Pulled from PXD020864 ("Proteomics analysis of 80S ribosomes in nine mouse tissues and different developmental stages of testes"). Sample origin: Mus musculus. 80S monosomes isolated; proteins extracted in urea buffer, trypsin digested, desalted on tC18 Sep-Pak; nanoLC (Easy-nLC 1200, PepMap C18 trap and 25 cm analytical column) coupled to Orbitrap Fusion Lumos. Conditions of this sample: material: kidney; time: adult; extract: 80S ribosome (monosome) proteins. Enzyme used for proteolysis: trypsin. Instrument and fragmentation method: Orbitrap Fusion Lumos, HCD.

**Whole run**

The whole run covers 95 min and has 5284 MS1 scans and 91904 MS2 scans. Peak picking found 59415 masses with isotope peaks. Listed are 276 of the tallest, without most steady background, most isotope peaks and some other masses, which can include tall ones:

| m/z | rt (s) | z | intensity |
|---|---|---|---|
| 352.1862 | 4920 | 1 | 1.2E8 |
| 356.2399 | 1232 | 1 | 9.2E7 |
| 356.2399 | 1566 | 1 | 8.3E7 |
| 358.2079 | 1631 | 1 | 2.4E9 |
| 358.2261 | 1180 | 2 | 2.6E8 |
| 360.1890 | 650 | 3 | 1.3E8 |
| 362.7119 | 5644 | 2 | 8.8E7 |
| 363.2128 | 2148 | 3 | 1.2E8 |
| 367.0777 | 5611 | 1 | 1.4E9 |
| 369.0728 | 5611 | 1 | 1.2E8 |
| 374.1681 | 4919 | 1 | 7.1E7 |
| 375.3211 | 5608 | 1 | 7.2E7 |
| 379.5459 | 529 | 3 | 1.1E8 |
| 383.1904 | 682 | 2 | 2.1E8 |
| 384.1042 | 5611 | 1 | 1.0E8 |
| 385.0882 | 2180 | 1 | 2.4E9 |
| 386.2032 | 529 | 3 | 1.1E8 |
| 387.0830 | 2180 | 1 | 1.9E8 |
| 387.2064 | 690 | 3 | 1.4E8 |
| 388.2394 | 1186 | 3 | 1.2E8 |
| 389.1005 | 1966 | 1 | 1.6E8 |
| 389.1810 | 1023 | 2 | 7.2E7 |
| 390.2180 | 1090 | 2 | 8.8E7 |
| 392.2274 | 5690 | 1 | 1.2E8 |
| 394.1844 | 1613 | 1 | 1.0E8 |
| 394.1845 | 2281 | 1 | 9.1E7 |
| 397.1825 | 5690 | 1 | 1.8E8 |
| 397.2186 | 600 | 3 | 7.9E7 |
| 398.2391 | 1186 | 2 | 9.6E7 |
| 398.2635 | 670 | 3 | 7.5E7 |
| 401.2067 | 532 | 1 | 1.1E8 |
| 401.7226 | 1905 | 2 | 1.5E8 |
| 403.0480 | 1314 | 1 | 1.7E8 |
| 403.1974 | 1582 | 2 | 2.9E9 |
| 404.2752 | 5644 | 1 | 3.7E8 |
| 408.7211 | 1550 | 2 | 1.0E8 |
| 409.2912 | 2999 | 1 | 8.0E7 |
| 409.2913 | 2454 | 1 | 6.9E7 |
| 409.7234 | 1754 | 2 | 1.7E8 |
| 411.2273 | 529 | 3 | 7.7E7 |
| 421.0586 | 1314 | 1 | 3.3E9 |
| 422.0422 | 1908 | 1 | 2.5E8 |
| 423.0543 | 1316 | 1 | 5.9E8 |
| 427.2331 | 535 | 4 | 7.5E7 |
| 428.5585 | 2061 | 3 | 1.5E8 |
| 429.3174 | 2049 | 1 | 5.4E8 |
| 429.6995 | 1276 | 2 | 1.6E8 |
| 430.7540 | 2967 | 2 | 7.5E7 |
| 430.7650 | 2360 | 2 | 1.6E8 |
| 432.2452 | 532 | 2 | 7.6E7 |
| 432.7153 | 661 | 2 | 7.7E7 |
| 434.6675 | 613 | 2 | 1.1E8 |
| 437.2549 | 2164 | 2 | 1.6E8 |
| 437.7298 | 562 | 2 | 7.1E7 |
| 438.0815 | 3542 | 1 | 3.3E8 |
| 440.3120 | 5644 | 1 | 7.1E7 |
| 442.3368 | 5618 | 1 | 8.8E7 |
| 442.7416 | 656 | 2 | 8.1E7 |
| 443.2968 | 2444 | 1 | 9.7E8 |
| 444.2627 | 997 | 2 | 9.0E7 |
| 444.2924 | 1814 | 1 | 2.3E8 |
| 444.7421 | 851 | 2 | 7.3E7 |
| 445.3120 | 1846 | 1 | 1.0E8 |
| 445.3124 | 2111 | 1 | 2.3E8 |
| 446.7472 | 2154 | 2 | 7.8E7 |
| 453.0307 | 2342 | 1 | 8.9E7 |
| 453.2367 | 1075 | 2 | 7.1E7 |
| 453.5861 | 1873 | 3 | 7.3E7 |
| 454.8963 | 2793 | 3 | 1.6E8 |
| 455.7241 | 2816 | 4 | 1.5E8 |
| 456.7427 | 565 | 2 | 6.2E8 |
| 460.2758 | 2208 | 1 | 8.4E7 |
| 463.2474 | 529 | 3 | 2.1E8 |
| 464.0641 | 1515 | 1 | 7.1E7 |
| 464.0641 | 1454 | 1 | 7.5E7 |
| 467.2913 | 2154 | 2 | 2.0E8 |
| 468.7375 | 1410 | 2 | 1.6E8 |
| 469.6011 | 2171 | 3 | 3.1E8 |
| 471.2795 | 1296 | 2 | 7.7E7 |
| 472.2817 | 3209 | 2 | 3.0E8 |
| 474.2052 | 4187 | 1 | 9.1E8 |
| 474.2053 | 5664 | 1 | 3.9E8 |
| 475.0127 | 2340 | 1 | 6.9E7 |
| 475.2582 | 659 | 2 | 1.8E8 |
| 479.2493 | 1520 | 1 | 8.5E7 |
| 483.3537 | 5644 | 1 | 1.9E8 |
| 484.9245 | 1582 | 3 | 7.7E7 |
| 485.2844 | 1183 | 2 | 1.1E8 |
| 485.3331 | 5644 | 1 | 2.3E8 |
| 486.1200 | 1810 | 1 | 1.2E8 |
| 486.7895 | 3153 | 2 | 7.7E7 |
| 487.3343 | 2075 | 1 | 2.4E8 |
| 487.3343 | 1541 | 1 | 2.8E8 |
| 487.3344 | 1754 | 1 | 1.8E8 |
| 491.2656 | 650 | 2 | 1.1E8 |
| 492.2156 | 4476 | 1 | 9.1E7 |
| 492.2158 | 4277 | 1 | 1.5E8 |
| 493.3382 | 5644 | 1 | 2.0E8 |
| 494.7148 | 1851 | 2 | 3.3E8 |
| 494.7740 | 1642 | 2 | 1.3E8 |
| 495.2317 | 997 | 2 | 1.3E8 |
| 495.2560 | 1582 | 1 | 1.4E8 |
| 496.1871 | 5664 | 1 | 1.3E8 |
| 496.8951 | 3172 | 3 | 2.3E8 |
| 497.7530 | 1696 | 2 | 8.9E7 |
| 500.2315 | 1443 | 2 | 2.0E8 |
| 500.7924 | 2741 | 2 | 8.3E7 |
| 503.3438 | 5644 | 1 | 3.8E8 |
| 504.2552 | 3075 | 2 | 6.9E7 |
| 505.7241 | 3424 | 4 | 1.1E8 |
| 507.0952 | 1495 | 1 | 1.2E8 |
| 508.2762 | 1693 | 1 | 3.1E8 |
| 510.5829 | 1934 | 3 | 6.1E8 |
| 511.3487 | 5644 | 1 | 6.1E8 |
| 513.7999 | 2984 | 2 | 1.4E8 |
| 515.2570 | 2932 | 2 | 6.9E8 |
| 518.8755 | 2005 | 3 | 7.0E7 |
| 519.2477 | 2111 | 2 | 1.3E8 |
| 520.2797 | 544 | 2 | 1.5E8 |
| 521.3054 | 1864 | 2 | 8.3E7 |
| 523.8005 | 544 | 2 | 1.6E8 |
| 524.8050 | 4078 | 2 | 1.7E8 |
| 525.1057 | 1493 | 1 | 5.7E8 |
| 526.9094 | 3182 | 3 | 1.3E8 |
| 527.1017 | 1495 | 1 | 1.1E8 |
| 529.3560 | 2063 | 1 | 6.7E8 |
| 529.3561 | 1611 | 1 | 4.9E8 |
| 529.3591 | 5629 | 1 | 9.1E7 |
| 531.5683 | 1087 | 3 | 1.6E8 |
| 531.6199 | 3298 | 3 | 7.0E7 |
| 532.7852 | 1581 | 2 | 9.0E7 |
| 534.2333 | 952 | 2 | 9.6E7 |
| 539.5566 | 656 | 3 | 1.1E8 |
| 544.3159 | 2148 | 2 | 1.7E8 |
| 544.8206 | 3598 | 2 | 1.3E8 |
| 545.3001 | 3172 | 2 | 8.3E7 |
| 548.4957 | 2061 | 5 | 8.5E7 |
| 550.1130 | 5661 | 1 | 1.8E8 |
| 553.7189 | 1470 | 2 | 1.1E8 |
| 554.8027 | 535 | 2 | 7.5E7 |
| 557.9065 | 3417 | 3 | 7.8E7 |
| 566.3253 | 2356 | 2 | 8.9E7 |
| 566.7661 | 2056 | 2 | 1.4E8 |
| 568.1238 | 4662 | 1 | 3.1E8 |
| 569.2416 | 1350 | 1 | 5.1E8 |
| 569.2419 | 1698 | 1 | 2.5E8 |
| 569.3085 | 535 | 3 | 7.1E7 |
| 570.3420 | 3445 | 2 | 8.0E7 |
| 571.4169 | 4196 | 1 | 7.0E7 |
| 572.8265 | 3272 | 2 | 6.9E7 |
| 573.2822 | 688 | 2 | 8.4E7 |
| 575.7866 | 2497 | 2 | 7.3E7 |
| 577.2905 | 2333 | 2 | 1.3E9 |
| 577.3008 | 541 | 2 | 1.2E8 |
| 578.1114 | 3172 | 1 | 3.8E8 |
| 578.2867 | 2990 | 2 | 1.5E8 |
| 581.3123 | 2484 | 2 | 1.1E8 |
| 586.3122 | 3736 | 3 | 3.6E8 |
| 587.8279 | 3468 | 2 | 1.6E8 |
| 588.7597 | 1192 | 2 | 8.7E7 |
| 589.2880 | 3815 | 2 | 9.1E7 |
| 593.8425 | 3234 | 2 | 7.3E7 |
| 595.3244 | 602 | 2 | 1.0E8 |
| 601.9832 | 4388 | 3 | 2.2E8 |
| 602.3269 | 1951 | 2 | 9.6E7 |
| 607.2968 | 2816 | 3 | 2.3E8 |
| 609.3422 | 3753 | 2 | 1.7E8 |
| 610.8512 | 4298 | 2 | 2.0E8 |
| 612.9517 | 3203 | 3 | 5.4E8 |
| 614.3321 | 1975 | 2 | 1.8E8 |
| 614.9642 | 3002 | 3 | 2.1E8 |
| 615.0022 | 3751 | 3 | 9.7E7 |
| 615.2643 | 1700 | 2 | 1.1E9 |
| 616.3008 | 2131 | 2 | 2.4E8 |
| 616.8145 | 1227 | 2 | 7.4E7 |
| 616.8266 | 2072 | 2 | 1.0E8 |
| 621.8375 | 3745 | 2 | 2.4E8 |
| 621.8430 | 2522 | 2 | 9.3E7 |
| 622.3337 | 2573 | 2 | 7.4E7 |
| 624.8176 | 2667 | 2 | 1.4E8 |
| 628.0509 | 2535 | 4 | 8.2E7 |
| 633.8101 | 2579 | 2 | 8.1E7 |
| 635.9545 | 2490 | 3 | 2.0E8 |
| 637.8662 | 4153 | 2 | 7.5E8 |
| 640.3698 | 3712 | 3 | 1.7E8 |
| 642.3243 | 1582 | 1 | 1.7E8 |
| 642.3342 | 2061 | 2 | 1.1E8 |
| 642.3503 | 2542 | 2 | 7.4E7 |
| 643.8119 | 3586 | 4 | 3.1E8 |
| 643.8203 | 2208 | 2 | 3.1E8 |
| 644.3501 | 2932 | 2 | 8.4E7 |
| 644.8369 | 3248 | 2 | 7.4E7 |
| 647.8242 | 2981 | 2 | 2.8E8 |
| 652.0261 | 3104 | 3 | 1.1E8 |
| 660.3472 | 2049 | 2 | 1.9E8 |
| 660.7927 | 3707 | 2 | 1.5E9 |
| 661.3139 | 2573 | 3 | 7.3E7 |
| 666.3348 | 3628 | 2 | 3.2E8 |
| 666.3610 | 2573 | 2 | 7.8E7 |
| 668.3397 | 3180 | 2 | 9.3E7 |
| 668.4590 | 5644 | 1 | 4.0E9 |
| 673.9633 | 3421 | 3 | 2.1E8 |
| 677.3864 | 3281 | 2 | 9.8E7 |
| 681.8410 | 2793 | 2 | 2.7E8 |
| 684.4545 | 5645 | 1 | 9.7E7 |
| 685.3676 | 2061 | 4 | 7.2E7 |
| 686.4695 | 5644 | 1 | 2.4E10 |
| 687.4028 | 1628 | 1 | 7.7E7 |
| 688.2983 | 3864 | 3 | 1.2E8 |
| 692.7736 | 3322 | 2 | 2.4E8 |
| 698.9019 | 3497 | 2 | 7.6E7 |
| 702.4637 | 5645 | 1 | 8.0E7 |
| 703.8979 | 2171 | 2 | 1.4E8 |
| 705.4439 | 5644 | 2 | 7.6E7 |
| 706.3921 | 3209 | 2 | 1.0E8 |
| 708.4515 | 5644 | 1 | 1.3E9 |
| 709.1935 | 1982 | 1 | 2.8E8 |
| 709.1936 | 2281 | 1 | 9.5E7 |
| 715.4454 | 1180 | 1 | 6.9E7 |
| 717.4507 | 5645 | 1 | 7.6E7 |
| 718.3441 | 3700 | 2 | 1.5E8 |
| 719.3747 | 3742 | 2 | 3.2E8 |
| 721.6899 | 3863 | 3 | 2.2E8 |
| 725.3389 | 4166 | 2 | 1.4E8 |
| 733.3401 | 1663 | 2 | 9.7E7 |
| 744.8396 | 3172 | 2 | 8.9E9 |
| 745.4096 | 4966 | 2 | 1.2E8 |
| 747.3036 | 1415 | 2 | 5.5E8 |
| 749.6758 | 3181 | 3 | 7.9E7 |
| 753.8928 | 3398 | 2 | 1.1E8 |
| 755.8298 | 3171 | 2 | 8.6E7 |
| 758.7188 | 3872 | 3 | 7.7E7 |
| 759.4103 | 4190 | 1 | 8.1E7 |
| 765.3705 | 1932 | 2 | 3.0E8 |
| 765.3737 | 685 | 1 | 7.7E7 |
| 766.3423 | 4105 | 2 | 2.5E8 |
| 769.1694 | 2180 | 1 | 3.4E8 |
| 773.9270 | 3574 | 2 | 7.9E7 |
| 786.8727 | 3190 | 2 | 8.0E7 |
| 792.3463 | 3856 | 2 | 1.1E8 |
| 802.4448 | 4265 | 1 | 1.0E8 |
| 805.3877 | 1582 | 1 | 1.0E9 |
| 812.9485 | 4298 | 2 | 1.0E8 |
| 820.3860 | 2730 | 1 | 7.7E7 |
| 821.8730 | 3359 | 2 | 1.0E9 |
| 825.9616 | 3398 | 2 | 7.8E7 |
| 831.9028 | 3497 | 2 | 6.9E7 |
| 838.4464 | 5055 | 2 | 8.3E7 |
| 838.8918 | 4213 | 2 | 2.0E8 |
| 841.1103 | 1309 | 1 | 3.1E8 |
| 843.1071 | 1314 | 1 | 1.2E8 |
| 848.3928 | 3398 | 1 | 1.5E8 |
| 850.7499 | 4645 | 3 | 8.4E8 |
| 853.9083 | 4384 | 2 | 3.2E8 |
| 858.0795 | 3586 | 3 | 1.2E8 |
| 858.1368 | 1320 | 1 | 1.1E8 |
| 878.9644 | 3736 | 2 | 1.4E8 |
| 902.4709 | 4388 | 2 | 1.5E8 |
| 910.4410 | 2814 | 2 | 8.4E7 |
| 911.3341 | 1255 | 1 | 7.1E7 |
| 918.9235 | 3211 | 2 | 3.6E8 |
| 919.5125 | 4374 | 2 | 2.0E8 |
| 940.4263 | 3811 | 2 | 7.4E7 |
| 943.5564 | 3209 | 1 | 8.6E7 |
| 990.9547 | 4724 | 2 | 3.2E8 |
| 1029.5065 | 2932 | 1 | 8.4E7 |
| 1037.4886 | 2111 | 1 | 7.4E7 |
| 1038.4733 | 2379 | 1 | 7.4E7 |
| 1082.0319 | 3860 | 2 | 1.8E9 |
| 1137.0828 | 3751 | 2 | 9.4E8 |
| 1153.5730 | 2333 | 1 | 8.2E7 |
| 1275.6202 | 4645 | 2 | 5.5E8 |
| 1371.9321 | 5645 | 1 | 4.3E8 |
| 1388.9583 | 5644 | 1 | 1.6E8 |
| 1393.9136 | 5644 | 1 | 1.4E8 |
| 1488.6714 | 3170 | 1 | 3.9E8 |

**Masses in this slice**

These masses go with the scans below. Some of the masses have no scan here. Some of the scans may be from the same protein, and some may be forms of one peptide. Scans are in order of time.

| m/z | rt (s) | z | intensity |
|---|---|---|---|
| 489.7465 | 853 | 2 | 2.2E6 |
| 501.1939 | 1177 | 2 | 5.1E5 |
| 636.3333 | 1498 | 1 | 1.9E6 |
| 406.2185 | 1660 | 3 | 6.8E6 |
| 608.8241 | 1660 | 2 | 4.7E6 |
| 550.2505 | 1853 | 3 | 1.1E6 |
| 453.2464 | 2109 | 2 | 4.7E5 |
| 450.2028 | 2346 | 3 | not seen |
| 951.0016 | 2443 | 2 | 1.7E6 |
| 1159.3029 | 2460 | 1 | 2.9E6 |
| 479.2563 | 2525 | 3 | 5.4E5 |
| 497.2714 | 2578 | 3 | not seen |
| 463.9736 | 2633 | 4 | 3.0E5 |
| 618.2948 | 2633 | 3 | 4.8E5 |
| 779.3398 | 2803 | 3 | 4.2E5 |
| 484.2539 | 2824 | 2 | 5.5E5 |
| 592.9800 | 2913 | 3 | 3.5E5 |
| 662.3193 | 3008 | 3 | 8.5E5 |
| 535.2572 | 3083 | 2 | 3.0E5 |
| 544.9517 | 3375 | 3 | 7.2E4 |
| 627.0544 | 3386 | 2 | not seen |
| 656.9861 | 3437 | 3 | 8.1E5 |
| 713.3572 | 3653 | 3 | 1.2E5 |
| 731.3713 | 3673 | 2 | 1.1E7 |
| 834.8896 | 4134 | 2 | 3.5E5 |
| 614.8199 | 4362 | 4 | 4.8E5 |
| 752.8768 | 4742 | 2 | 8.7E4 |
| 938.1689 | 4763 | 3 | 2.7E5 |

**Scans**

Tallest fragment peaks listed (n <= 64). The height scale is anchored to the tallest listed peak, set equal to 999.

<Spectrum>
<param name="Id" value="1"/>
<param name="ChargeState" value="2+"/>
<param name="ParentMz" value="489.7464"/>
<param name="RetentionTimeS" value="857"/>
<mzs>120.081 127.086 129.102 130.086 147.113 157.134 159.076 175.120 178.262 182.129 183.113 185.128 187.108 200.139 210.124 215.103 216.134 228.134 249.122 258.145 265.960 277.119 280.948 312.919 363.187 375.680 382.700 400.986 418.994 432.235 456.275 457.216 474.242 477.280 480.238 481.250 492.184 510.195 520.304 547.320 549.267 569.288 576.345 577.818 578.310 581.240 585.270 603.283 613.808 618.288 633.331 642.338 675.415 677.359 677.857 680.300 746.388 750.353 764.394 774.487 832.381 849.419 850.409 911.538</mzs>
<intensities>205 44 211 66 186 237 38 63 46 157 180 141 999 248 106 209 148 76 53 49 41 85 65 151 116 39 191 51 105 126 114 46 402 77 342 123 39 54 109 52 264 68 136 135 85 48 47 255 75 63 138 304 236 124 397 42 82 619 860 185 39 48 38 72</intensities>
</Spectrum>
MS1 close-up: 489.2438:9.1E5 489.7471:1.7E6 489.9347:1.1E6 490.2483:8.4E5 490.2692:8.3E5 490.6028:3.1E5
Proposed peptides:
  DVSKWSEK [confident]
Protein: Serine hydrolase BPHL (Bphl, Q8R164)
Fragment assignments: y1-H2O+ 129.102, y1-NH3+ 130.086, y1+ 147.113, a2+ 187.108, b2+ 215.103, y2-H2O+ 258.145, y3+ 363.187, y6++ 382.700, y7++ 432.235, y4+ 549.267, y5+ 677.359, y6-H2O+ 746.388, y6+ 764.394, b7+ 832.381
Likely interfering peptide: QVFEGQNR [z=2] - y1+ 175.120, b2+ 228.134, y4+ 474.242, y5+ 603.283, y6+ 750.353, y7+ 849.419

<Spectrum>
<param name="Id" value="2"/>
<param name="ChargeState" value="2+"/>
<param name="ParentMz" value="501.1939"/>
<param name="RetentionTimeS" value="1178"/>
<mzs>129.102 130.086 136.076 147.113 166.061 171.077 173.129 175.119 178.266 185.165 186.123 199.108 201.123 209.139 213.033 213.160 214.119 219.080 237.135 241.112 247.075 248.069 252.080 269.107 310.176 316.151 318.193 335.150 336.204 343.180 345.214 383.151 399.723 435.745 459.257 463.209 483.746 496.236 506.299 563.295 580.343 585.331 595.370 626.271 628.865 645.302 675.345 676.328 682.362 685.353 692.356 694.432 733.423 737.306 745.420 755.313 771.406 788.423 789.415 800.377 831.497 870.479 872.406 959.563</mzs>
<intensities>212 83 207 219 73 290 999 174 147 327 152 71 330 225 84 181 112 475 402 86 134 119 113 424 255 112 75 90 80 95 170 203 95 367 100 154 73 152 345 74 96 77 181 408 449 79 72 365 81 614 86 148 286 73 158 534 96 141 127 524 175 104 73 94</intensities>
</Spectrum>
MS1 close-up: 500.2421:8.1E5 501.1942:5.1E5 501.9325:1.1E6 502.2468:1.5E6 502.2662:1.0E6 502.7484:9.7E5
Proposed peptides:
  DMEYQC[Carbamidomethyl]R [confident]
Protein: Platelet endothelial cell adhesion molecule (Pecam1, Q08481)
Fragment assignments: imm. Y 136.076, y1+ 175.119, a2+ 219.080, b2+ 247.075, y2+ 335.150, y3+ 463.209, y4+ 626.271, y5-H2O+ 737.306, y5+ 755.313

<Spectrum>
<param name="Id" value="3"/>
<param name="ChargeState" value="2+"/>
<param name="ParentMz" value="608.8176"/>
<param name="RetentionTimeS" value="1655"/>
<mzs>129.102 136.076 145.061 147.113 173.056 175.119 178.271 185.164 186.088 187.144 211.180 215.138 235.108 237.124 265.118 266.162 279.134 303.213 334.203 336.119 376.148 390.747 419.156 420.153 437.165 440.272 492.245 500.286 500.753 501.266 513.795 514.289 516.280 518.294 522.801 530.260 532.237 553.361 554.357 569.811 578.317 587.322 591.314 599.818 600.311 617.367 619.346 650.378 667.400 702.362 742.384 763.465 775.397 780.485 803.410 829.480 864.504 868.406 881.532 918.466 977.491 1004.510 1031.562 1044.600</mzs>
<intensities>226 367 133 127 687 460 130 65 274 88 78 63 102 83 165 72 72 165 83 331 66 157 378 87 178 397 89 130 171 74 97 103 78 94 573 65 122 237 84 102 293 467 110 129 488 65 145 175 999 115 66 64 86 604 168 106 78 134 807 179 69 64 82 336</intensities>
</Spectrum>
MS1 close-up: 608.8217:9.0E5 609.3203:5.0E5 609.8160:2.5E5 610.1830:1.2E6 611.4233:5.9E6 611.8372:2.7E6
Proposed peptides:
  ANIDWVKENK [fairly confident]
Protein: Aminopeptidase N (Anpep, P97449)
Fragment assignments: y1-H2O+ 129.102, y1+ 147.113, b2+ 186.088, y4-H2O+ 500.286, y4-NH3+ 501.266, y8++ 516.280, y4+ 518.294, p-H2O++ 599.818, p-NH3++ 600.311, y5+ 617.367, y7+ 918.466, y8+ 1031.562

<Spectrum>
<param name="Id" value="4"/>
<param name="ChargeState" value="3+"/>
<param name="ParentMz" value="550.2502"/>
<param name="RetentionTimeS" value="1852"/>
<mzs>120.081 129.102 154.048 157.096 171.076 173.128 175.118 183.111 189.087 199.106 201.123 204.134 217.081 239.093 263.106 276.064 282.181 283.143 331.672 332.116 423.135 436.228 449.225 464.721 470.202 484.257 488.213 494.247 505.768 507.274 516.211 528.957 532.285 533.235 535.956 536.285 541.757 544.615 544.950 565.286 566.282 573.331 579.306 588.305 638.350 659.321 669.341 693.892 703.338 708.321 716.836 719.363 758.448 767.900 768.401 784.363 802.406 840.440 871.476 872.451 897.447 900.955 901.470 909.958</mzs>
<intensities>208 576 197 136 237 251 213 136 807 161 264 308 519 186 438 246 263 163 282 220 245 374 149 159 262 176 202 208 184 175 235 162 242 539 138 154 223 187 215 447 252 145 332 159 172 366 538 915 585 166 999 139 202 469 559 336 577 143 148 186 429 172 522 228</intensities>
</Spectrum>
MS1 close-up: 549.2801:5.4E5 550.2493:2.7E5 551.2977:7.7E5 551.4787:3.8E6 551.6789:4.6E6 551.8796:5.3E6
Proposed peptides:
  SEDC[Carbamidomethyl]FILDHGRDGK [confident]
Protein: Gelsolin (Gsn, P13020)
Fragment assignments: imm. F 120.081, y1-H2O+ 129.102, a2+ 189.087, y2+ 204.134, b2+ 217.081, int(DC[Carbamidomethyl]F) 423.135, y8++ 449.225, y9++ 505.768, y5+ 532.285, y10++ 579.306, y11++ 659.321, y6+ 669.341, y12-NH3++ 708.321, y12++ 716.836, y7+ 784.363, y8+ 897.447

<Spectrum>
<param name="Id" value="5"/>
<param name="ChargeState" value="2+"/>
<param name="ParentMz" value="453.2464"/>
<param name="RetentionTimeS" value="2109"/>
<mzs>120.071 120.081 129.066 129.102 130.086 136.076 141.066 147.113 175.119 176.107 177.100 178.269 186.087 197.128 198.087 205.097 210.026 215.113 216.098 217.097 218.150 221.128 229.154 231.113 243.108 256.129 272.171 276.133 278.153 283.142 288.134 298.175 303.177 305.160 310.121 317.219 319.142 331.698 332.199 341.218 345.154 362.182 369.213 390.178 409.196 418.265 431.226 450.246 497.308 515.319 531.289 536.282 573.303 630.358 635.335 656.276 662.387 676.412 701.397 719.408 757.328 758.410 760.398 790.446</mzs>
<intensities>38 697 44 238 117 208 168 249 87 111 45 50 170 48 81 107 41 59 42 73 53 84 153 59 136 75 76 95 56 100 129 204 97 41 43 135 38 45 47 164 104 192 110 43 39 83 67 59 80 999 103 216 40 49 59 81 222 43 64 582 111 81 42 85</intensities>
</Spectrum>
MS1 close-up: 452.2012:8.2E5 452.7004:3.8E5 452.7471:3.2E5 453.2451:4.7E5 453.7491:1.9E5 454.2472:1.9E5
Proposed peptides:
  FGAVLDGAR [fairly confident]
Protein: Kinesin-like protein KIF12 (Kif12, Q9D2Z8)
Fragment assignments: imm. F 120.081, y1+ 175.119, a2+ 177.100, b2+ 205.097, b3+ 276.133, y3+ 303.177, y5+ 531.289, y6+ 630.358, y7+ 701.397, y8+ 758.410
Likely interfering peptide: GGAGFPTGLK [z=2] - y1+ 147.113, b3+ 186.087, b4+ 243.108, y3+ 317.219, b5+ 390.178, y4+ 418.265, y5+ 515.319, y6+ 662.387, y7+ 719.408, y8+ 790.446

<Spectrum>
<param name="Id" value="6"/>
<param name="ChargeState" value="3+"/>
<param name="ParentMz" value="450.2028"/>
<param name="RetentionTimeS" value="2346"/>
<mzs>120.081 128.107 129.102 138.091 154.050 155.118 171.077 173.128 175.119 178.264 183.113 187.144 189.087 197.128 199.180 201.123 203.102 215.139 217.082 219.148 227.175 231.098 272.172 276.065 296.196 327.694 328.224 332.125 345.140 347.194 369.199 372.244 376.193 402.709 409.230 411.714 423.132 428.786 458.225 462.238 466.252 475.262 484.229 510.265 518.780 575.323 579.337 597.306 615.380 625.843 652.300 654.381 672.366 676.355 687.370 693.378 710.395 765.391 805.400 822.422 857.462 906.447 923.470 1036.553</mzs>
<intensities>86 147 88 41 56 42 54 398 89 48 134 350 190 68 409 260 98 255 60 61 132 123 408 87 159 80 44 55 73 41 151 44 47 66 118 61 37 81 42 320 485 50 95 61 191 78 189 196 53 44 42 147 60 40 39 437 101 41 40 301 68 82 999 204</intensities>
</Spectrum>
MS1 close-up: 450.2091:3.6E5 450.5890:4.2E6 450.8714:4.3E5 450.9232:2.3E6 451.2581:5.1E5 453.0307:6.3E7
Against scan 4, the neutral mass is about 300.14 Da lighter. Recurring here: scan 4's b2+. Moved by the same mass: scan 4's y6+ to 369.199 (y3+ here), y7+ to 484.229 (y4+ here), y8+ to 597.306 (y5+ here).
Proposed peptides:
  SEDC[Carbamidomethyl]FILDHGR [confident]
Protein: Gelsolin (Gsn, P13020)
Fragment assignments: imm. F 120.081, y1+ 175.119, a2+ 189.087, b2+ 217.082, y3+ 369.199, y4+ 484.229, y5+ 597.306, y6+ 710.395, y7+ 857.462
Likely interfering peptide: VTLITENLGHPR [z=3] - b2+ 201.123, y2+ 272.172, y3+ 409.230, y4+ 466.252, y5+ 579.337, y6+ 693.378, y7+ 822.422, y8+ 923.470, y9+ 1036.553

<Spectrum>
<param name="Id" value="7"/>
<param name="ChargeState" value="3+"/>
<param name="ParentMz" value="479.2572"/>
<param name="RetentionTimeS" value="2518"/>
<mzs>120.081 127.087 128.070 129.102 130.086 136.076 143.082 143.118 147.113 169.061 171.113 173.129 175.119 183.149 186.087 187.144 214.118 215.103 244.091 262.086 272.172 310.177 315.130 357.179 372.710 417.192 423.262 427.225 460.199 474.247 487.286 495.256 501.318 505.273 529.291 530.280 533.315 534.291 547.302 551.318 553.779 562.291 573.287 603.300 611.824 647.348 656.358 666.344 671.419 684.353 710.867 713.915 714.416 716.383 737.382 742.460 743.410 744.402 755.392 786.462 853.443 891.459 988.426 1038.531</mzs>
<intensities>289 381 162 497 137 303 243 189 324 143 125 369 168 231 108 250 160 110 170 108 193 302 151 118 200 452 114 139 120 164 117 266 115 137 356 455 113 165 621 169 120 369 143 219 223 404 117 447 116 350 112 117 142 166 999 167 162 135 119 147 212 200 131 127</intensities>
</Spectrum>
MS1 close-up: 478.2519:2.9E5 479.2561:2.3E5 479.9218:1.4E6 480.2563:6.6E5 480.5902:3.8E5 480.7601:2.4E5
Proposed peptides:
  [Carbamyl]-VAVNGVHLHYQR [fairly confident]
Protein: Serine hydrolase BPHL (Bphl, Q8R164)
Fragment assignments: imm. Y 136.076, b1+ 143.082, y1+ 175.119, b2+ 214.118, b4+ 427.225, y8++ 505.273, y9-NH3++ 553.779, y9++ 562.291, y4+ 603.300, y10++ 611.824, y11++ 647.348, y5+ 716.383, y6+ 853.443

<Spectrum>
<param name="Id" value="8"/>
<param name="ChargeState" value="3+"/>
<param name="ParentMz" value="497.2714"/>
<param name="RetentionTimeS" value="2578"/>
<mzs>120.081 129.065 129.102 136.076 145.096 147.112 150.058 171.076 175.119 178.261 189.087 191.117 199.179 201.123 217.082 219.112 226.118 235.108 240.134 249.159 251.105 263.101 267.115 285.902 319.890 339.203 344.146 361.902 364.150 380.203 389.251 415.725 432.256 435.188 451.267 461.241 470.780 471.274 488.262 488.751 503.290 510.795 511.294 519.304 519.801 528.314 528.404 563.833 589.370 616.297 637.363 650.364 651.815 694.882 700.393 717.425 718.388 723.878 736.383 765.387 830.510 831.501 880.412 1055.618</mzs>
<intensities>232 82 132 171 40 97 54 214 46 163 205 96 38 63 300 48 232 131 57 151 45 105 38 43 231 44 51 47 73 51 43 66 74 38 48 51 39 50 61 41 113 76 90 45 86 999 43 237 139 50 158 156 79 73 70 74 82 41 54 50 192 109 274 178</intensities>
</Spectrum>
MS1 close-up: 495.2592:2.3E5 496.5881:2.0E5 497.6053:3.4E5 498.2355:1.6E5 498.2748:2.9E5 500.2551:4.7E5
Proposed peptides:
  TDFAPQLQSLNKK [confident]
Protein: Serine hydrolase BPHL (Bphl, Q8R164)
Fragment assignments: imm. F 120.081, y1-H2O+ 129.102, y1+ 147.112, a2+ 189.087, int(FA-CO) 191.117, int(SL) 201.123, b2+ 217.082, int(FA) 219.112, int(PQ) 226.118, int(DF-CO) 235.108, int(DF) 263.101, int(PQL) 339.203, b3+ 364.150, y3+ 389.251, b4+ 435.188, y8-H2O++ 470.780, y8-NH3++ 471.274, y9-H2O++ 519.304, y9-NH3++ 519.801, y9++ 528.314, y10++ 563.833, y5+ 589.370, y11++ 637.363, y12++ 694.882, y6-NH3+ 700.393, y6+ 717.425, y7+ 830.510, y9+ 1055.618

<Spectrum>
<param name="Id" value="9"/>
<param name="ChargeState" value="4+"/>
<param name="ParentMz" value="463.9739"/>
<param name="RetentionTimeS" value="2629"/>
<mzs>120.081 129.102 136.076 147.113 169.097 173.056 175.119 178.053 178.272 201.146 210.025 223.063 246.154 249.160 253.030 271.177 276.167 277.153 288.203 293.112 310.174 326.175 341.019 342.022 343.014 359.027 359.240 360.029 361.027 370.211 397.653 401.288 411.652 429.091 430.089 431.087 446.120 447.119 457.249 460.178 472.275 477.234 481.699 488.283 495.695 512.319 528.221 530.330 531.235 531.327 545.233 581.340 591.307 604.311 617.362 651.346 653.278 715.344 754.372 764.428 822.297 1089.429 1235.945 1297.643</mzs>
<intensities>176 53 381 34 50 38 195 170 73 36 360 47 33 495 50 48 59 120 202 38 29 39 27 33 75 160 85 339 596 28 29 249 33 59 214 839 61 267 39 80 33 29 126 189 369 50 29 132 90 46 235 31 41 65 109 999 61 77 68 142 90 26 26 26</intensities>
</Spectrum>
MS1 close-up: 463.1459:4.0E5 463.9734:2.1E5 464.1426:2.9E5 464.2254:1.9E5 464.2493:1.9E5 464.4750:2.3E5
Proposed peptides:
  ADNC[Carbamidomethyl]HSHPAVFSEILR [confident]
Protein: Platelet endothelial cell adhesion molecule (Pecam1, Q08481)
Fragment assignments: imm. F 120.081, y1+ 175.119, y3++ 201.146, y2-NH3+ 271.177, y2+ 288.203, y3+ 401.288, b7++ 411.652, b8++ 460.178, int(FSEI) 477.234, b9++ 495.695, y4-H2O+ 512.319, y4+ 530.330, b10++ 545.233, y5+ 617.362, b12-H2O++ 653.278, y6+ 764.428, b7+ 822.297

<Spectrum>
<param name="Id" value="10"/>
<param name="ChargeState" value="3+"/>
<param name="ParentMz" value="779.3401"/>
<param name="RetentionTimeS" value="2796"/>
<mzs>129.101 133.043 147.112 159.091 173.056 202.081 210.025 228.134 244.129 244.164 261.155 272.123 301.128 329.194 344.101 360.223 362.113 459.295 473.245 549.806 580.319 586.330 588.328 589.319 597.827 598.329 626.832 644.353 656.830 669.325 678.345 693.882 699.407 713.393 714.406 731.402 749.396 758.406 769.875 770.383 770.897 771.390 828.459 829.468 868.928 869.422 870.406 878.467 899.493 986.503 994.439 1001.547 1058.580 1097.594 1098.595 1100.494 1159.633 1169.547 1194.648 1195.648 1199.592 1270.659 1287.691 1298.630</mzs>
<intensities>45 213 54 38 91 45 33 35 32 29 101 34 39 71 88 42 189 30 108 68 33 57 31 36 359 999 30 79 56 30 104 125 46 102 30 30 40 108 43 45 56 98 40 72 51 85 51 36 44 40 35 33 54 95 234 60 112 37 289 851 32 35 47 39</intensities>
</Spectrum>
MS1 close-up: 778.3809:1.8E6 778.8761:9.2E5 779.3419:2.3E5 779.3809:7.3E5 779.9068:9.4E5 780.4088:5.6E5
Proposed peptides:
  HYQMSSEADDWC[Carbamidomethyl]IPSREPK [fairly confident]
Protein: [Pyruvate dehydrogenase (acetyl-transferring)] kinase isozyme 4, mitochondrial (Pdk4, O70571)
Fragment assignments: y1-H2O+ 129.101, imm. C(cam) 133.043, y1+ 147.112, imm. W 159.091, y2+ 244.164, b2+ 301.128, y5-H2O+ 598.329, y6+ 713.393, y8+ 986.503
Likely interfering peptide: NSC[Carbamidomethyl]PPTAELLGSPGR [z=2] - b2+ 202.081, y3+ 329.194, b3+ 362.113, y5+ 473.245, y6+ 586.330, y7+ 699.407, y9+ 899.493, y11+ 1097.594, y12+ 1194.648

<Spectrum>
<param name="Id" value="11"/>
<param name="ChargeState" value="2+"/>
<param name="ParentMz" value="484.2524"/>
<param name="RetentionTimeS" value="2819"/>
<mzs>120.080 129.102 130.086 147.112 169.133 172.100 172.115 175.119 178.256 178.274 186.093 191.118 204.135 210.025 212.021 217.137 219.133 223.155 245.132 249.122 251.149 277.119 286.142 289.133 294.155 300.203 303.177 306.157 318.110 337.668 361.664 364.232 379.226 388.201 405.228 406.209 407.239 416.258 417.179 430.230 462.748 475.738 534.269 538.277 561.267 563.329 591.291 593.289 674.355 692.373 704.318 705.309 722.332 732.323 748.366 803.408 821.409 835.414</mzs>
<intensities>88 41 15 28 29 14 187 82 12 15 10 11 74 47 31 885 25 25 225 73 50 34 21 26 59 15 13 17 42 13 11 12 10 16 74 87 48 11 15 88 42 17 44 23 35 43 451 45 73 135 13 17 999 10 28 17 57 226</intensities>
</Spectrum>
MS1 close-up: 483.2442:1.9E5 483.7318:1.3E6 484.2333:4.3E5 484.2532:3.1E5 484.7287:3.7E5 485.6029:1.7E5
Proposed peptides:
  [Carbamyl]-LHLMPEGK [tentative]
Protein: Serine hydrolase BPHL (Bphl, Q8R164), if the peptide is right
Fragment assignments: a1+ 129.102, y1-NH3+ 130.086, y1+ 147.112, y2+ 204.135, b2+ 294.155, y7++ 406.209, b3+ 407.239, y4+ 430.230, p-NH3++ 475.738, b4+ 538.277, y5+ 561.267, y6+ 674.355, b7+ 821.409

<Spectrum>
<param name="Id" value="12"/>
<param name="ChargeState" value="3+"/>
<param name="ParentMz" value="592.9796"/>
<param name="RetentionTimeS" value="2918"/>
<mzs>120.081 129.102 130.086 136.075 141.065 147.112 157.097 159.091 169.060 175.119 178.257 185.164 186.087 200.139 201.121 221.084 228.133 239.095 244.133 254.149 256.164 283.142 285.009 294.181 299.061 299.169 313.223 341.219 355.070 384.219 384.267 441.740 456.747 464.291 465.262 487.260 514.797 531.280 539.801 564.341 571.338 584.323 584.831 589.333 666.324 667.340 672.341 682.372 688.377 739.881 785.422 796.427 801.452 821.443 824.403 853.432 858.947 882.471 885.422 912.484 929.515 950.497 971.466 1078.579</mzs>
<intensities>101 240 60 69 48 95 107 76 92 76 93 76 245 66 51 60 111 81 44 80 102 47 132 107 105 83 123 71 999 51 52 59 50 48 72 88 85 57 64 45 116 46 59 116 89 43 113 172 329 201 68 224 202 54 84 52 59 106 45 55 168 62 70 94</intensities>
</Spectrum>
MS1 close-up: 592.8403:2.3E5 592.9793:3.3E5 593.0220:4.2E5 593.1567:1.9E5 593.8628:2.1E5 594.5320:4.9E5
Relative to scan 3, this peptide measures about 560.30 Da heavier. Shared peaks include that scan's b2+ and y1+. Moved by the same mass, divided by the ion's charge: that scan's y4+ to 1078.579 (y9+ here), y8++ to 796.427 (y13++ here).
Proposed peptides:
  ANIDWVKENKDAVFK [confident]
Protein: Aminopeptidase N (Anpep, P97449)
Fragment assignments: imm. F 120.081, y1-H2O+ 129.102, y1-NH3+ 130.086, y1+ 147.112, imm. W 159.091, b2-NH3+ 169.060, b2+ 186.087, y2+ 294.181, b3+ 299.169, y4+ 464.291, y9-NH3++ 531.280, y9++ 539.801, y10++ 589.333, y11++ 682.372, y12++ 739.881, y13++ 796.427, y7+ 821.443, y14++ 853.432, y8+ 950.497, y9+ 1078.579

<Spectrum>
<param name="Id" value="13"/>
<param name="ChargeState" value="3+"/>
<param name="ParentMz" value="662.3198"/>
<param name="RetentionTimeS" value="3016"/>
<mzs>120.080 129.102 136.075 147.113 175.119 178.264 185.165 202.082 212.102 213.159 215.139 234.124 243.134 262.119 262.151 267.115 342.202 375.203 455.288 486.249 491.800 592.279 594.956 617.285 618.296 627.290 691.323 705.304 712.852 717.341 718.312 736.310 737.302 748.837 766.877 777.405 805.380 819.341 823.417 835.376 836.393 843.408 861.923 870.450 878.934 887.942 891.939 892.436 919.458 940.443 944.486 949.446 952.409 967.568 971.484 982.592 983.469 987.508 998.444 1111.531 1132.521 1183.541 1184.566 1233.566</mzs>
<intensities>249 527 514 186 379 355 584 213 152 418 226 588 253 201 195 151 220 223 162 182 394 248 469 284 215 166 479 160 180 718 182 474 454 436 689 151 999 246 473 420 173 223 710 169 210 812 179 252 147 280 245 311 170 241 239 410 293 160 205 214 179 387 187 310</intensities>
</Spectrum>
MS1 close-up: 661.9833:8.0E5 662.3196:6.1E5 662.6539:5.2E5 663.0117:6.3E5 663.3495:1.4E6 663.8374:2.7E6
Proposed peptides:
  KM[Oxidation]VIWGANAYVTEEDSR [fairly confident]
  NFILDQC[Carbamidomethyl]NVYNSGQRR at M+1 [doubtful]
More than one sequence is compatible with the scan.
Protein: Serine hydrolase BPHL (Bphl, Q8R164)
Fragment assignments, taking the likeliest candidate: imm. Y 136.075, y1+ 175.119, y2+ 262.151, b3+ 375.203, y6+ 736.310, y7+ 835.376, b9+ 987.508, y8+ 998.444
Likely interfering peptide: VLELVSITANKNTC[Carbamidomethyl]PGDR [z=3] - b2+ 213.159, b3+ 342.202, b4+ 455.288, y7+ 819.341, y10+ 1132.521, y11+ 1233.566

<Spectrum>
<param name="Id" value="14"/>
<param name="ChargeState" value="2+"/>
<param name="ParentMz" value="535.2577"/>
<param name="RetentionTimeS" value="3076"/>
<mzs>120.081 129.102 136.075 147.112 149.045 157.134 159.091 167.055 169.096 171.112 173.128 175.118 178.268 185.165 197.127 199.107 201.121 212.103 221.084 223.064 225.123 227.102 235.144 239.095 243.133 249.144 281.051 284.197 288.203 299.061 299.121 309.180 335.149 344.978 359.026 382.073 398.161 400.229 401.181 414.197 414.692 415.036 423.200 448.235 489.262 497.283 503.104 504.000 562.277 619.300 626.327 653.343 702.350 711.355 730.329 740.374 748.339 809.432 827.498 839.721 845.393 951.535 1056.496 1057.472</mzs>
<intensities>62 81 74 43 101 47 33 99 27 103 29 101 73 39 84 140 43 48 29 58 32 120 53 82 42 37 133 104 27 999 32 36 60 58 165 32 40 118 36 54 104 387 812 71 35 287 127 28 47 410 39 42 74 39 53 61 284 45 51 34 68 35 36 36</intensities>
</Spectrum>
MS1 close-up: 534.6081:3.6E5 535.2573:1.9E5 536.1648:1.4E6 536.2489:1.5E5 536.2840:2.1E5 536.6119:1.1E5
Proposed peptides:
  [Gln->pyro-Glu]-QLPEGNIC[Carbamidomethyl]R [confident]
Protein: Serine hydrolase BPHL (Bphl, Q8R164)
Fragment assignments: y1+ 175.118, a2+ 197.127, b2+ 225.123, y2+ 335.149, y7-H2O++ 414.197, y7++ 423.200, y3+ 448.235, y4+ 562.277, y5+ 619.300, y6-H2O+ 730.329, y6+ 748.339, y7+ 845.393

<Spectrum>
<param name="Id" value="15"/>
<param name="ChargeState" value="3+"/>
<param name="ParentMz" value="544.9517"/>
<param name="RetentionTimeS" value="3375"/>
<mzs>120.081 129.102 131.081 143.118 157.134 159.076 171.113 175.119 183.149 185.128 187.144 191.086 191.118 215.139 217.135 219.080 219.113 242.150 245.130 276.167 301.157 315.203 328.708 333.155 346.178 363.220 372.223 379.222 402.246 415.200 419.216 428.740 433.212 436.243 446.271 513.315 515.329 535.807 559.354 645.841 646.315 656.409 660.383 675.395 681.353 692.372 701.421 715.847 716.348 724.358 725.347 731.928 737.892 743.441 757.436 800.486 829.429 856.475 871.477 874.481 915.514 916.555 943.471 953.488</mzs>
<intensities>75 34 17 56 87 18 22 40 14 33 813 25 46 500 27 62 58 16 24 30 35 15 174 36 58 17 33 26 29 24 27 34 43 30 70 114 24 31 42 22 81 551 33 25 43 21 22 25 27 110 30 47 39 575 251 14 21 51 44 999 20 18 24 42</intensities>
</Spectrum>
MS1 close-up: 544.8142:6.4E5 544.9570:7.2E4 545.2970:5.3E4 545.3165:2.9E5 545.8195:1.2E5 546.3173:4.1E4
Proposed peptides:
  SALAC[Carbamidomethyl]SKDVWILNR [fairly confident]
Protein: Aminopeptidase N (Anpep, P97449)
Fragment assignments: a2+ 131.081, b2+ 159.076, y1+ 175.119, y3+ 402.246, y4+ 515.329, y10++ 645.841, y11++ 681.353, y5+ 701.421, y12++ 737.892, y6+ 800.486, y7+ 915.514
Likely interfering peptide: TLMSPLGITR [z=2] - b2+ 215.139, y2+ 276.167, b3+ 346.178, b4+ 433.212, y4+ 446.271, y5+ 559.354, y6+ 656.409, y7+ 743.441, y8+ 874.481

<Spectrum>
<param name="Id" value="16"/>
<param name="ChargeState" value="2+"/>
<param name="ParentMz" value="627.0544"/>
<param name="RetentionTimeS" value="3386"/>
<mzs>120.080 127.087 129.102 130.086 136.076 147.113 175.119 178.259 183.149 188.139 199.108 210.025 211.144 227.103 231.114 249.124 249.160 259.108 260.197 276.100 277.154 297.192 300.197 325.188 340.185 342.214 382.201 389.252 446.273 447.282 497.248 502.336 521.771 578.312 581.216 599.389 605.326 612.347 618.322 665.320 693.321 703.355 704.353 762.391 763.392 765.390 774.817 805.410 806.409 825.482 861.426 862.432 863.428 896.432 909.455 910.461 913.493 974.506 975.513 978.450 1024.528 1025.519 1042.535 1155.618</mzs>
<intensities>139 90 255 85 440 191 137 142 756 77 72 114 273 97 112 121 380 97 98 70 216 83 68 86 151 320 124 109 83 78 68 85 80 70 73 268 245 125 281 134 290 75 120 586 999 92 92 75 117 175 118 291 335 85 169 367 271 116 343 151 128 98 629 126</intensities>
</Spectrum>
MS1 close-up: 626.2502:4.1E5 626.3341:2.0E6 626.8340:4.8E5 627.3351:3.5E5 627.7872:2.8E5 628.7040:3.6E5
Proposed peptides: none found

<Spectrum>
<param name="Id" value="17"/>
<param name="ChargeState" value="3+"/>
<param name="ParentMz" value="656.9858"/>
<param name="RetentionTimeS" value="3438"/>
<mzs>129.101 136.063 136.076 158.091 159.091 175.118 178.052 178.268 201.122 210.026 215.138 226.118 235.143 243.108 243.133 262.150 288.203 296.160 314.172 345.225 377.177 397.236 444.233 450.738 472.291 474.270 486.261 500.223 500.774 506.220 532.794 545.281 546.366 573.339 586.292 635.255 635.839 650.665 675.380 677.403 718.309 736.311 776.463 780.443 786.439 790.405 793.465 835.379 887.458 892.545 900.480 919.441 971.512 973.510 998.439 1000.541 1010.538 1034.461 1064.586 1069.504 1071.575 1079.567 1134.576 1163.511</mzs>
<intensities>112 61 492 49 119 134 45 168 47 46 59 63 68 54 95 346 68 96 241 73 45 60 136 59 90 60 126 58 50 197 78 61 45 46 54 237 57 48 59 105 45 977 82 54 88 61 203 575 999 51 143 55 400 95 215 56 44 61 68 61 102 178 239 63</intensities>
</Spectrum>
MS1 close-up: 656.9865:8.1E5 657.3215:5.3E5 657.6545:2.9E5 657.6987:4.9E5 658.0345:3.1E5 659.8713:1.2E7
Against scan 13, the neutral mass is about 16.00 Da lighter. The peaks in common include that scan's y1+, y2+, y6+, y7+ and y8+. Shifted by that mass: that scan's b9+ to 971.512.
Proposed peptides:
  KMVIWGANAYVTEEDSR [confident]
Protein: Serine hydrolase BPHL (Bphl, Q8R164)
Fragment assignments: imm. Y 136.076, y1-NH3+ 158.091, imm. W 159.091, y1+ 175.118, int(VT) 201.122, int(GAN) 243.108, y2+ 262.150, y3+ 377.177, b8++ 450.738, b4+ 472.291, b9++ 486.261, y4+ 506.220, y5+ 635.255, y6-H2O+ 718.309, y6+ 736.311, b7+ 786.439, y7+ 835.379, b8+ 900.480, b9+ 971.512, y8+ 998.439, b10+ 1134.576
Likely interfering peptide: ELALPGELTQSR [z=2] - b2+ 243.133, b3+ 314.172, y7+ 790.405, y8+ 887.458, y9+ 1000.541, y10+ 1071.575

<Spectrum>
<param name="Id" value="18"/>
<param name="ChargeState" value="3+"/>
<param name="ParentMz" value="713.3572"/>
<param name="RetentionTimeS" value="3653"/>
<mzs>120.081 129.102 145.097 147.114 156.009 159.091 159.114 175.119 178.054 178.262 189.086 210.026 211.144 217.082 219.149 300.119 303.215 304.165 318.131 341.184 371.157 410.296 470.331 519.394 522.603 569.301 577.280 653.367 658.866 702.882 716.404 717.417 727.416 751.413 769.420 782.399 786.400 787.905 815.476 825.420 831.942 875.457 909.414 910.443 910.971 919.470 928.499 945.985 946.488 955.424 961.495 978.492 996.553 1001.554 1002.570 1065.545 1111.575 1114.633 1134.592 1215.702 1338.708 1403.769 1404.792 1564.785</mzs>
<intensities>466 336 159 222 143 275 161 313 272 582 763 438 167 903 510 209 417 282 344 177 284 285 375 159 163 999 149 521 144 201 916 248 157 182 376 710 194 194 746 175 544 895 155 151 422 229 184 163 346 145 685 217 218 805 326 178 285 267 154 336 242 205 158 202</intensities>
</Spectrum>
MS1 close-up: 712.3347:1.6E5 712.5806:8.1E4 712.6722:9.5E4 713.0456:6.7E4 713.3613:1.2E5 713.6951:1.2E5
Proposed peptides:
  SETASVC[Carbamidomethyl]STTLWVGQLDKR [confident]
Protein: SR-related and CTD-associated factor 4 (Scaf4, Q7TSH6)
Fragment assignments: imm. W 159.091, y1+ 175.119, a2+ 189.086, b2+ 217.082, b3-H2O+ 300.119, y2+ 303.215, b3+ 318.131, b4-H2O+ 371.157, y11++ 658.866, y6+ 716.404, y13++ 782.399, y7+ 815.476, y14++ 831.942, y15++ 875.457, y16++ 910.971, y17++ 961.495, y8+ 1001.554, y9+ 1114.633, y10+ 1215.702, y12+ 1403.769

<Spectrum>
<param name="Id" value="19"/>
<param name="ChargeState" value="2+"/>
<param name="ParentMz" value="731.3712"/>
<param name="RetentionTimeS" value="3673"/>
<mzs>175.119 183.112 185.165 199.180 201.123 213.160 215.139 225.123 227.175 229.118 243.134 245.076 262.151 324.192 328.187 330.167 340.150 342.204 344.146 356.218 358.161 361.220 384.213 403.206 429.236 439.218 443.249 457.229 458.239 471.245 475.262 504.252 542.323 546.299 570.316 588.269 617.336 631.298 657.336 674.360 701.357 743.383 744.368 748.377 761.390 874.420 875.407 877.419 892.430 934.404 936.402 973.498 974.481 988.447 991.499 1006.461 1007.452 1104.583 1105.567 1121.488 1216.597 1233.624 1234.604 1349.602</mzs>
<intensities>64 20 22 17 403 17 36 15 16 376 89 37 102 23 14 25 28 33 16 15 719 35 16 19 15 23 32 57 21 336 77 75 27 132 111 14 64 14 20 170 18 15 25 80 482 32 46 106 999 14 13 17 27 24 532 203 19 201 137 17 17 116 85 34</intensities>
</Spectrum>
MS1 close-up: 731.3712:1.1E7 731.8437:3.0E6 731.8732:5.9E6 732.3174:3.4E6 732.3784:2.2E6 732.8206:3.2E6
Proposed peptides:
  DIELVMSQANVSR [confident]
Protein: Nascent polypeptide-associated complex subunit alpha (Naca, Q60817)
Fragment assignments: y1+ 175.119, int(LV-CO) 185.165, a2+ 201.123, int(LV) 213.160, int(IE-CO) 215.139, int(IE-H2O) 225.123, b2+ 229.118, int(IE) 243.134, y2+ 262.151, int(ELV-H2O) 324.192, a3+ 330.167, b3-H2O+ 340.150, int(ELV) 342.204, int(IEL) 356.218, b3+ 358.161, y3+ 361.220, a4+ 443.249, y4-NH3+ 458.239, b4+ 471.245, y4+ 475.262, y5+ 546.299, b5+ 570.316, y6-NH3+ 657.336, y6+ 674.360, b6+ 701.357, y7-H2O+ 743.383, y7-NH3+ 744.368, y7+ 761.390, y8-H2O+ 874.420, y8-NH3+ 875.407, y8+ 892.430, y9-NH3+ 974.481, y9+ 991.499, y10+ 1104.583, y11-NH3+ 1216.597, y11+ 1233.624
Likely interfering peptide: IDEVEEMLTNNR [z=2] - y3+ 403.206, b4+ 457.229, y4+ 504.252, y5+ 617.336, y6+ 748.377, y7+ 877.419, y8+ 1006.461, y11+ 1349.602

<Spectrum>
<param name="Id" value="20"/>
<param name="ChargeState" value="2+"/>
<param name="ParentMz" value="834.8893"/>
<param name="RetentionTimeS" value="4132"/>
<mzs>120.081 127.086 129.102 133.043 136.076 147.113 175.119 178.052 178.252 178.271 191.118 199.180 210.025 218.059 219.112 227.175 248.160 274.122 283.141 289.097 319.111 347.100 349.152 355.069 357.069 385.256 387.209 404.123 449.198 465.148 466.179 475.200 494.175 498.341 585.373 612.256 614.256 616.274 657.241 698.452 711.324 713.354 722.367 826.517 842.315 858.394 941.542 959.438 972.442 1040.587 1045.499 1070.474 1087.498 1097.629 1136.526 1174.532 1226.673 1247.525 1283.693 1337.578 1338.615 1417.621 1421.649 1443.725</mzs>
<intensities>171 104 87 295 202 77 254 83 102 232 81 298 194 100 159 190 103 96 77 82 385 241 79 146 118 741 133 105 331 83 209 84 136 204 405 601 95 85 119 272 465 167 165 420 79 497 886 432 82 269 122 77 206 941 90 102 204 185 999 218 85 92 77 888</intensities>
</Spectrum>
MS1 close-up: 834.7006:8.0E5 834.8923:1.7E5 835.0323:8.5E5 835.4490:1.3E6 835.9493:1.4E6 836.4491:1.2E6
Proposed peptides:
  FAIYETMRDYMTK [fairly confident]
Protein: Mitochondrial dicarboxylate carrier (Slc25a10, Q9QZD8)
Fragment assignments: imm. F 120.081, y1-H2O+ 129.102, imm. Y 136.076, y1+ 147.113, a2+ 191.118, b2+ 219.112, y2+ 248.160, b11++ 711.324, y8+ 1045.499, y9+ 1174.532, y10+ 1337.578, b11+ 1421.649
Likely interfering peptide: ILC[Carbamidomethyl]GEGVDQLSLPLR [z=2] - y1+ 175.119, b2+ 227.175, y3+ 385.256, b3+ 387.209, y4+ 498.341, y5+ 585.373, y7+ 826.517, y8+ 941.542, y10+ 1097.629, y11+ 1226.673, y12+ 1283.693, y13+ 1443.725

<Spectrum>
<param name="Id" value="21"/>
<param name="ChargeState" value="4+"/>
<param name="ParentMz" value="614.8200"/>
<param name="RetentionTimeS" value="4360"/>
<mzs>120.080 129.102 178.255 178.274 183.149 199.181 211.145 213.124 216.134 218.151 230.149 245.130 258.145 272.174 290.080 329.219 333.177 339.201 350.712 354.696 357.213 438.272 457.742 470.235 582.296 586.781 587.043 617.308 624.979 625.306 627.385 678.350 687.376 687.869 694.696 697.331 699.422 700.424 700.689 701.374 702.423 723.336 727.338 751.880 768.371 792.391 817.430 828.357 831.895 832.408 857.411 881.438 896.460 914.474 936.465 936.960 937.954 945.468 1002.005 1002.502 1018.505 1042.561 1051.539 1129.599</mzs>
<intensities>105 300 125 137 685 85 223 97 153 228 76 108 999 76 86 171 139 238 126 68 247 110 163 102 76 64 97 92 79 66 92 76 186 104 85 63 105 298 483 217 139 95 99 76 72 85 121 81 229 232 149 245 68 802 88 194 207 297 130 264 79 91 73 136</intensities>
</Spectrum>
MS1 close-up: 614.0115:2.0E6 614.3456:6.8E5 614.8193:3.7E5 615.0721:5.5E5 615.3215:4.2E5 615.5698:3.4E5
Proposed peptides:
  SGLVPIQVC[Carbamidomethyl]EMLSKPSIFHDAK [confident]
Protein: Platelet endothelial cell adhesion molecule (Pecam1, Q08481)
Fragment assignments: imm. F 120.080, y1-H2O+ 129.102, int(PI-CO) 183.149, int(PI) 211.145, int(SK) 216.134, y2+ 218.151, a3+ 230.149, int(ML) 245.130, b3+ 258.145, int(C[Carbamidomethyl]E) 290.080, a4+ 329.219, y3+ 333.177, b4-H2O+ 339.201, b4+ 357.213, int(VPIQ) 438.272, y8++ 457.742, y4+ 470.235, y5+ 617.308, y12-H2O++ 678.350, y12++ 687.376, int(PSIFHD) 697.331, y18+++ 700.689, y13++ 751.880, y7+ 817.430, y14++ 831.895, y15++ 881.438, y8-H2O+ 896.460, y8+ 914.474, y16-H2O++ 936.465, y16-NH3++ 936.960, y16++ 945.468, y17++ 1002.005, y17++ iso1 1002.502, y9+ 1042.561, y10+ 1129.599

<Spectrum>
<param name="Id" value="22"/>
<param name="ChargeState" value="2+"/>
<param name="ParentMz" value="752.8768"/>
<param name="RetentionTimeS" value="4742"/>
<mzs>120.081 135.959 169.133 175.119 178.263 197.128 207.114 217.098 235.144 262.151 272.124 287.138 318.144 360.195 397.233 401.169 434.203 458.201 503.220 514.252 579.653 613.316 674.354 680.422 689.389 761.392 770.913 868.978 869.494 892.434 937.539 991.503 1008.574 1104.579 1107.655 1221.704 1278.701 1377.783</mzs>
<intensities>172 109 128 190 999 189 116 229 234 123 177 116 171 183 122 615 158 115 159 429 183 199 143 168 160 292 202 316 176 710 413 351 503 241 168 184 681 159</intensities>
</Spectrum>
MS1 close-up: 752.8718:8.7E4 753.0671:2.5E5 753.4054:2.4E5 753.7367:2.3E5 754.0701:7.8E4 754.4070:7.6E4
Relative to scan 19, this peptide measures about 43.01 Da heavier. The peaks in common include that scan's y1+, y2+, y6+, y7+, y8+, y9+ and y10+. Shifted by that mass: scan 19's b2+ to 272.124, b3+ to 401.169, b4+ to 514.252, b5+ to 613.316.
Proposed peptides:
  [Carbamyl]-DIELVMSQANVSR [fairly confident]
Protein: Nascent polypeptide-associated complex subunit alpha (Naca, Q60817)
Fragment assignments: y1+ 175.119, y2+ 262.151, b2+ 272.124, int(SQA) 287.138, b3+ 401.169, b4+ 514.252, b5+ 613.316, y6+ 674.354, y7+ 761.392, y8+ 892.434, y9+ 991.503, y10+ 1104.579

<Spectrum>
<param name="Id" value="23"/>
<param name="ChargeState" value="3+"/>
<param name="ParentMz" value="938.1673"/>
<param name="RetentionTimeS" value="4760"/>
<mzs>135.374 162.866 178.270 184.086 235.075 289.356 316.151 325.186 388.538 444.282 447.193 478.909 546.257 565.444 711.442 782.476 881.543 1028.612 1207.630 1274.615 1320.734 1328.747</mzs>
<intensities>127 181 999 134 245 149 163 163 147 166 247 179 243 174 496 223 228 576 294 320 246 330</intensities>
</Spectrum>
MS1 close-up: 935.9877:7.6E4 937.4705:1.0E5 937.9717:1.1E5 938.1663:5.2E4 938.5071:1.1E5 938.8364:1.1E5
Proposed peptides:
  DSLMVLSDKNGNPLNSVFVAPAVTPVK [fairly confident]
Protein: Cyclic GMP-AMP phosphodiesterase SMPDL3A (Smpdl3a, P70158)
Fragment assignments: b3+ 316.151, int(NPL) 325.186, y4+ 444.282, b4+ 447.193, b5+ 546.257, y7+ 711.442, y8+ 782.476, y9+ 881.543, y10+ 1028.612, b12+ 1274.615, y13+ 1328.747

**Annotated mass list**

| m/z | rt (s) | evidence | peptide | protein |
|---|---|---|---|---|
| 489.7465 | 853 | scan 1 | DVSKWSEK | Bphl |
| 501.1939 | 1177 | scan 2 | DMEYQC[Carbamidomethyl]R | Pecam1 |
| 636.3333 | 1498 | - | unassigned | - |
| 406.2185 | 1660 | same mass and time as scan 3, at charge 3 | ANIDWVKENK | Anpep |
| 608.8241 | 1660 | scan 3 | ANIDWVKENK | Anpep |
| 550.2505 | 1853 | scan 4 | SEDC[Carbamidomethyl]FILDHGRDGK | Gsn |
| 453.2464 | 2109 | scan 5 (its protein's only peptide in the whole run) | FGAVLDGAR | Kif12 (rests on one peptide) |
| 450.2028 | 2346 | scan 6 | SEDC[Carbamidomethyl]FILDHGR | Gsn |
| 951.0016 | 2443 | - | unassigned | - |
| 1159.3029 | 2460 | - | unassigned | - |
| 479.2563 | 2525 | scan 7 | [Carbamyl]-VAVNGVHLHYQR | Bphl |
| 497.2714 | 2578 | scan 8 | TDFAPQLQSLNKK | Bphl |
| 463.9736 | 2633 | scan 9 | ADNC[Carbamidomethyl]HSHPAVFSEILR | Pecam1 |
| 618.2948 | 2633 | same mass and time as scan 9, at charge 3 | ADNC[Carbamidomethyl]HSHPAVFSEILR | Pecam1 |
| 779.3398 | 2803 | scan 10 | HYQMSSEADDWC[Carbamidomethyl]IPSREPK | Pdk4 |
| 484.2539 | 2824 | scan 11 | [Carbamyl]-LHLMPEGK (only a guess) | Bphl, if the peptide is right |
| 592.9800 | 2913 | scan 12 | ANIDWVKENKDAVFK | Anpep |
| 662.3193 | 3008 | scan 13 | KM[Oxidation]VIWGANAYVTEEDSR | Bphl |
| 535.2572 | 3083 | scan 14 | [Gln->pyro-Glu]-QLPEGNIC[Carbamidomethyl]R | Bphl |
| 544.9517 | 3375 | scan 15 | SALAC[Carbamidomethyl]SKDVWILNR | Anpep |
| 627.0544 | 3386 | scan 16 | unassigned | - |
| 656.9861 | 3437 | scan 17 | KMVIWGANAYVTEEDSR | Bphl |
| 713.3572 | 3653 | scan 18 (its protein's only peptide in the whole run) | SETASVC[Carbamidomethyl]STTLWVGQLDKR | Scaf4 (rests on one peptide) |
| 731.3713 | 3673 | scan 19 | DIELVMSQANVSR | Naca |
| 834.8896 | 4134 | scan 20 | FAIYETMRDYMTK | Slc25a10 |
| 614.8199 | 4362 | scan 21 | SGLVPIQVC[Carbamidomethyl]EMLSKPSIFHDAK | Pecam1 |
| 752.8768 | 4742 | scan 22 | [Carbamyl]-DIELVMSQANVSR | Naca |
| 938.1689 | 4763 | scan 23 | DSLMVLSDKNGNPLNSVFVAPAVTPVK | Smpdl3a |

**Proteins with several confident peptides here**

- Scans 1, 7, 8, 13, 14 and 17: 5 peptides of Serine hydrolase BPHL (Bphl, Q8R164). These scans cover residues 44-55, 75-87, 158-174, 181-188 and 218-226 of its 291 residues. Scan 11 may belong here too.
- Scans 2, 9 and 21: 3 peptides of Platelet endothelial cell adhesion molecule (Pecam1, Q08481). These scans cover residues 386-407 and 460-482 of its 727 residues.
- Scans 3, 12 and 15: 3 peptides of Aminopeptidase N (Anpep, P97449). These scans cover residues 829-842 and 945-959 of its 966 residues.
- Scans 4 and 6: 2 peptides of Gelsolin (Gsn, P13020). These scans cover residues 326-339 of its 780 residues.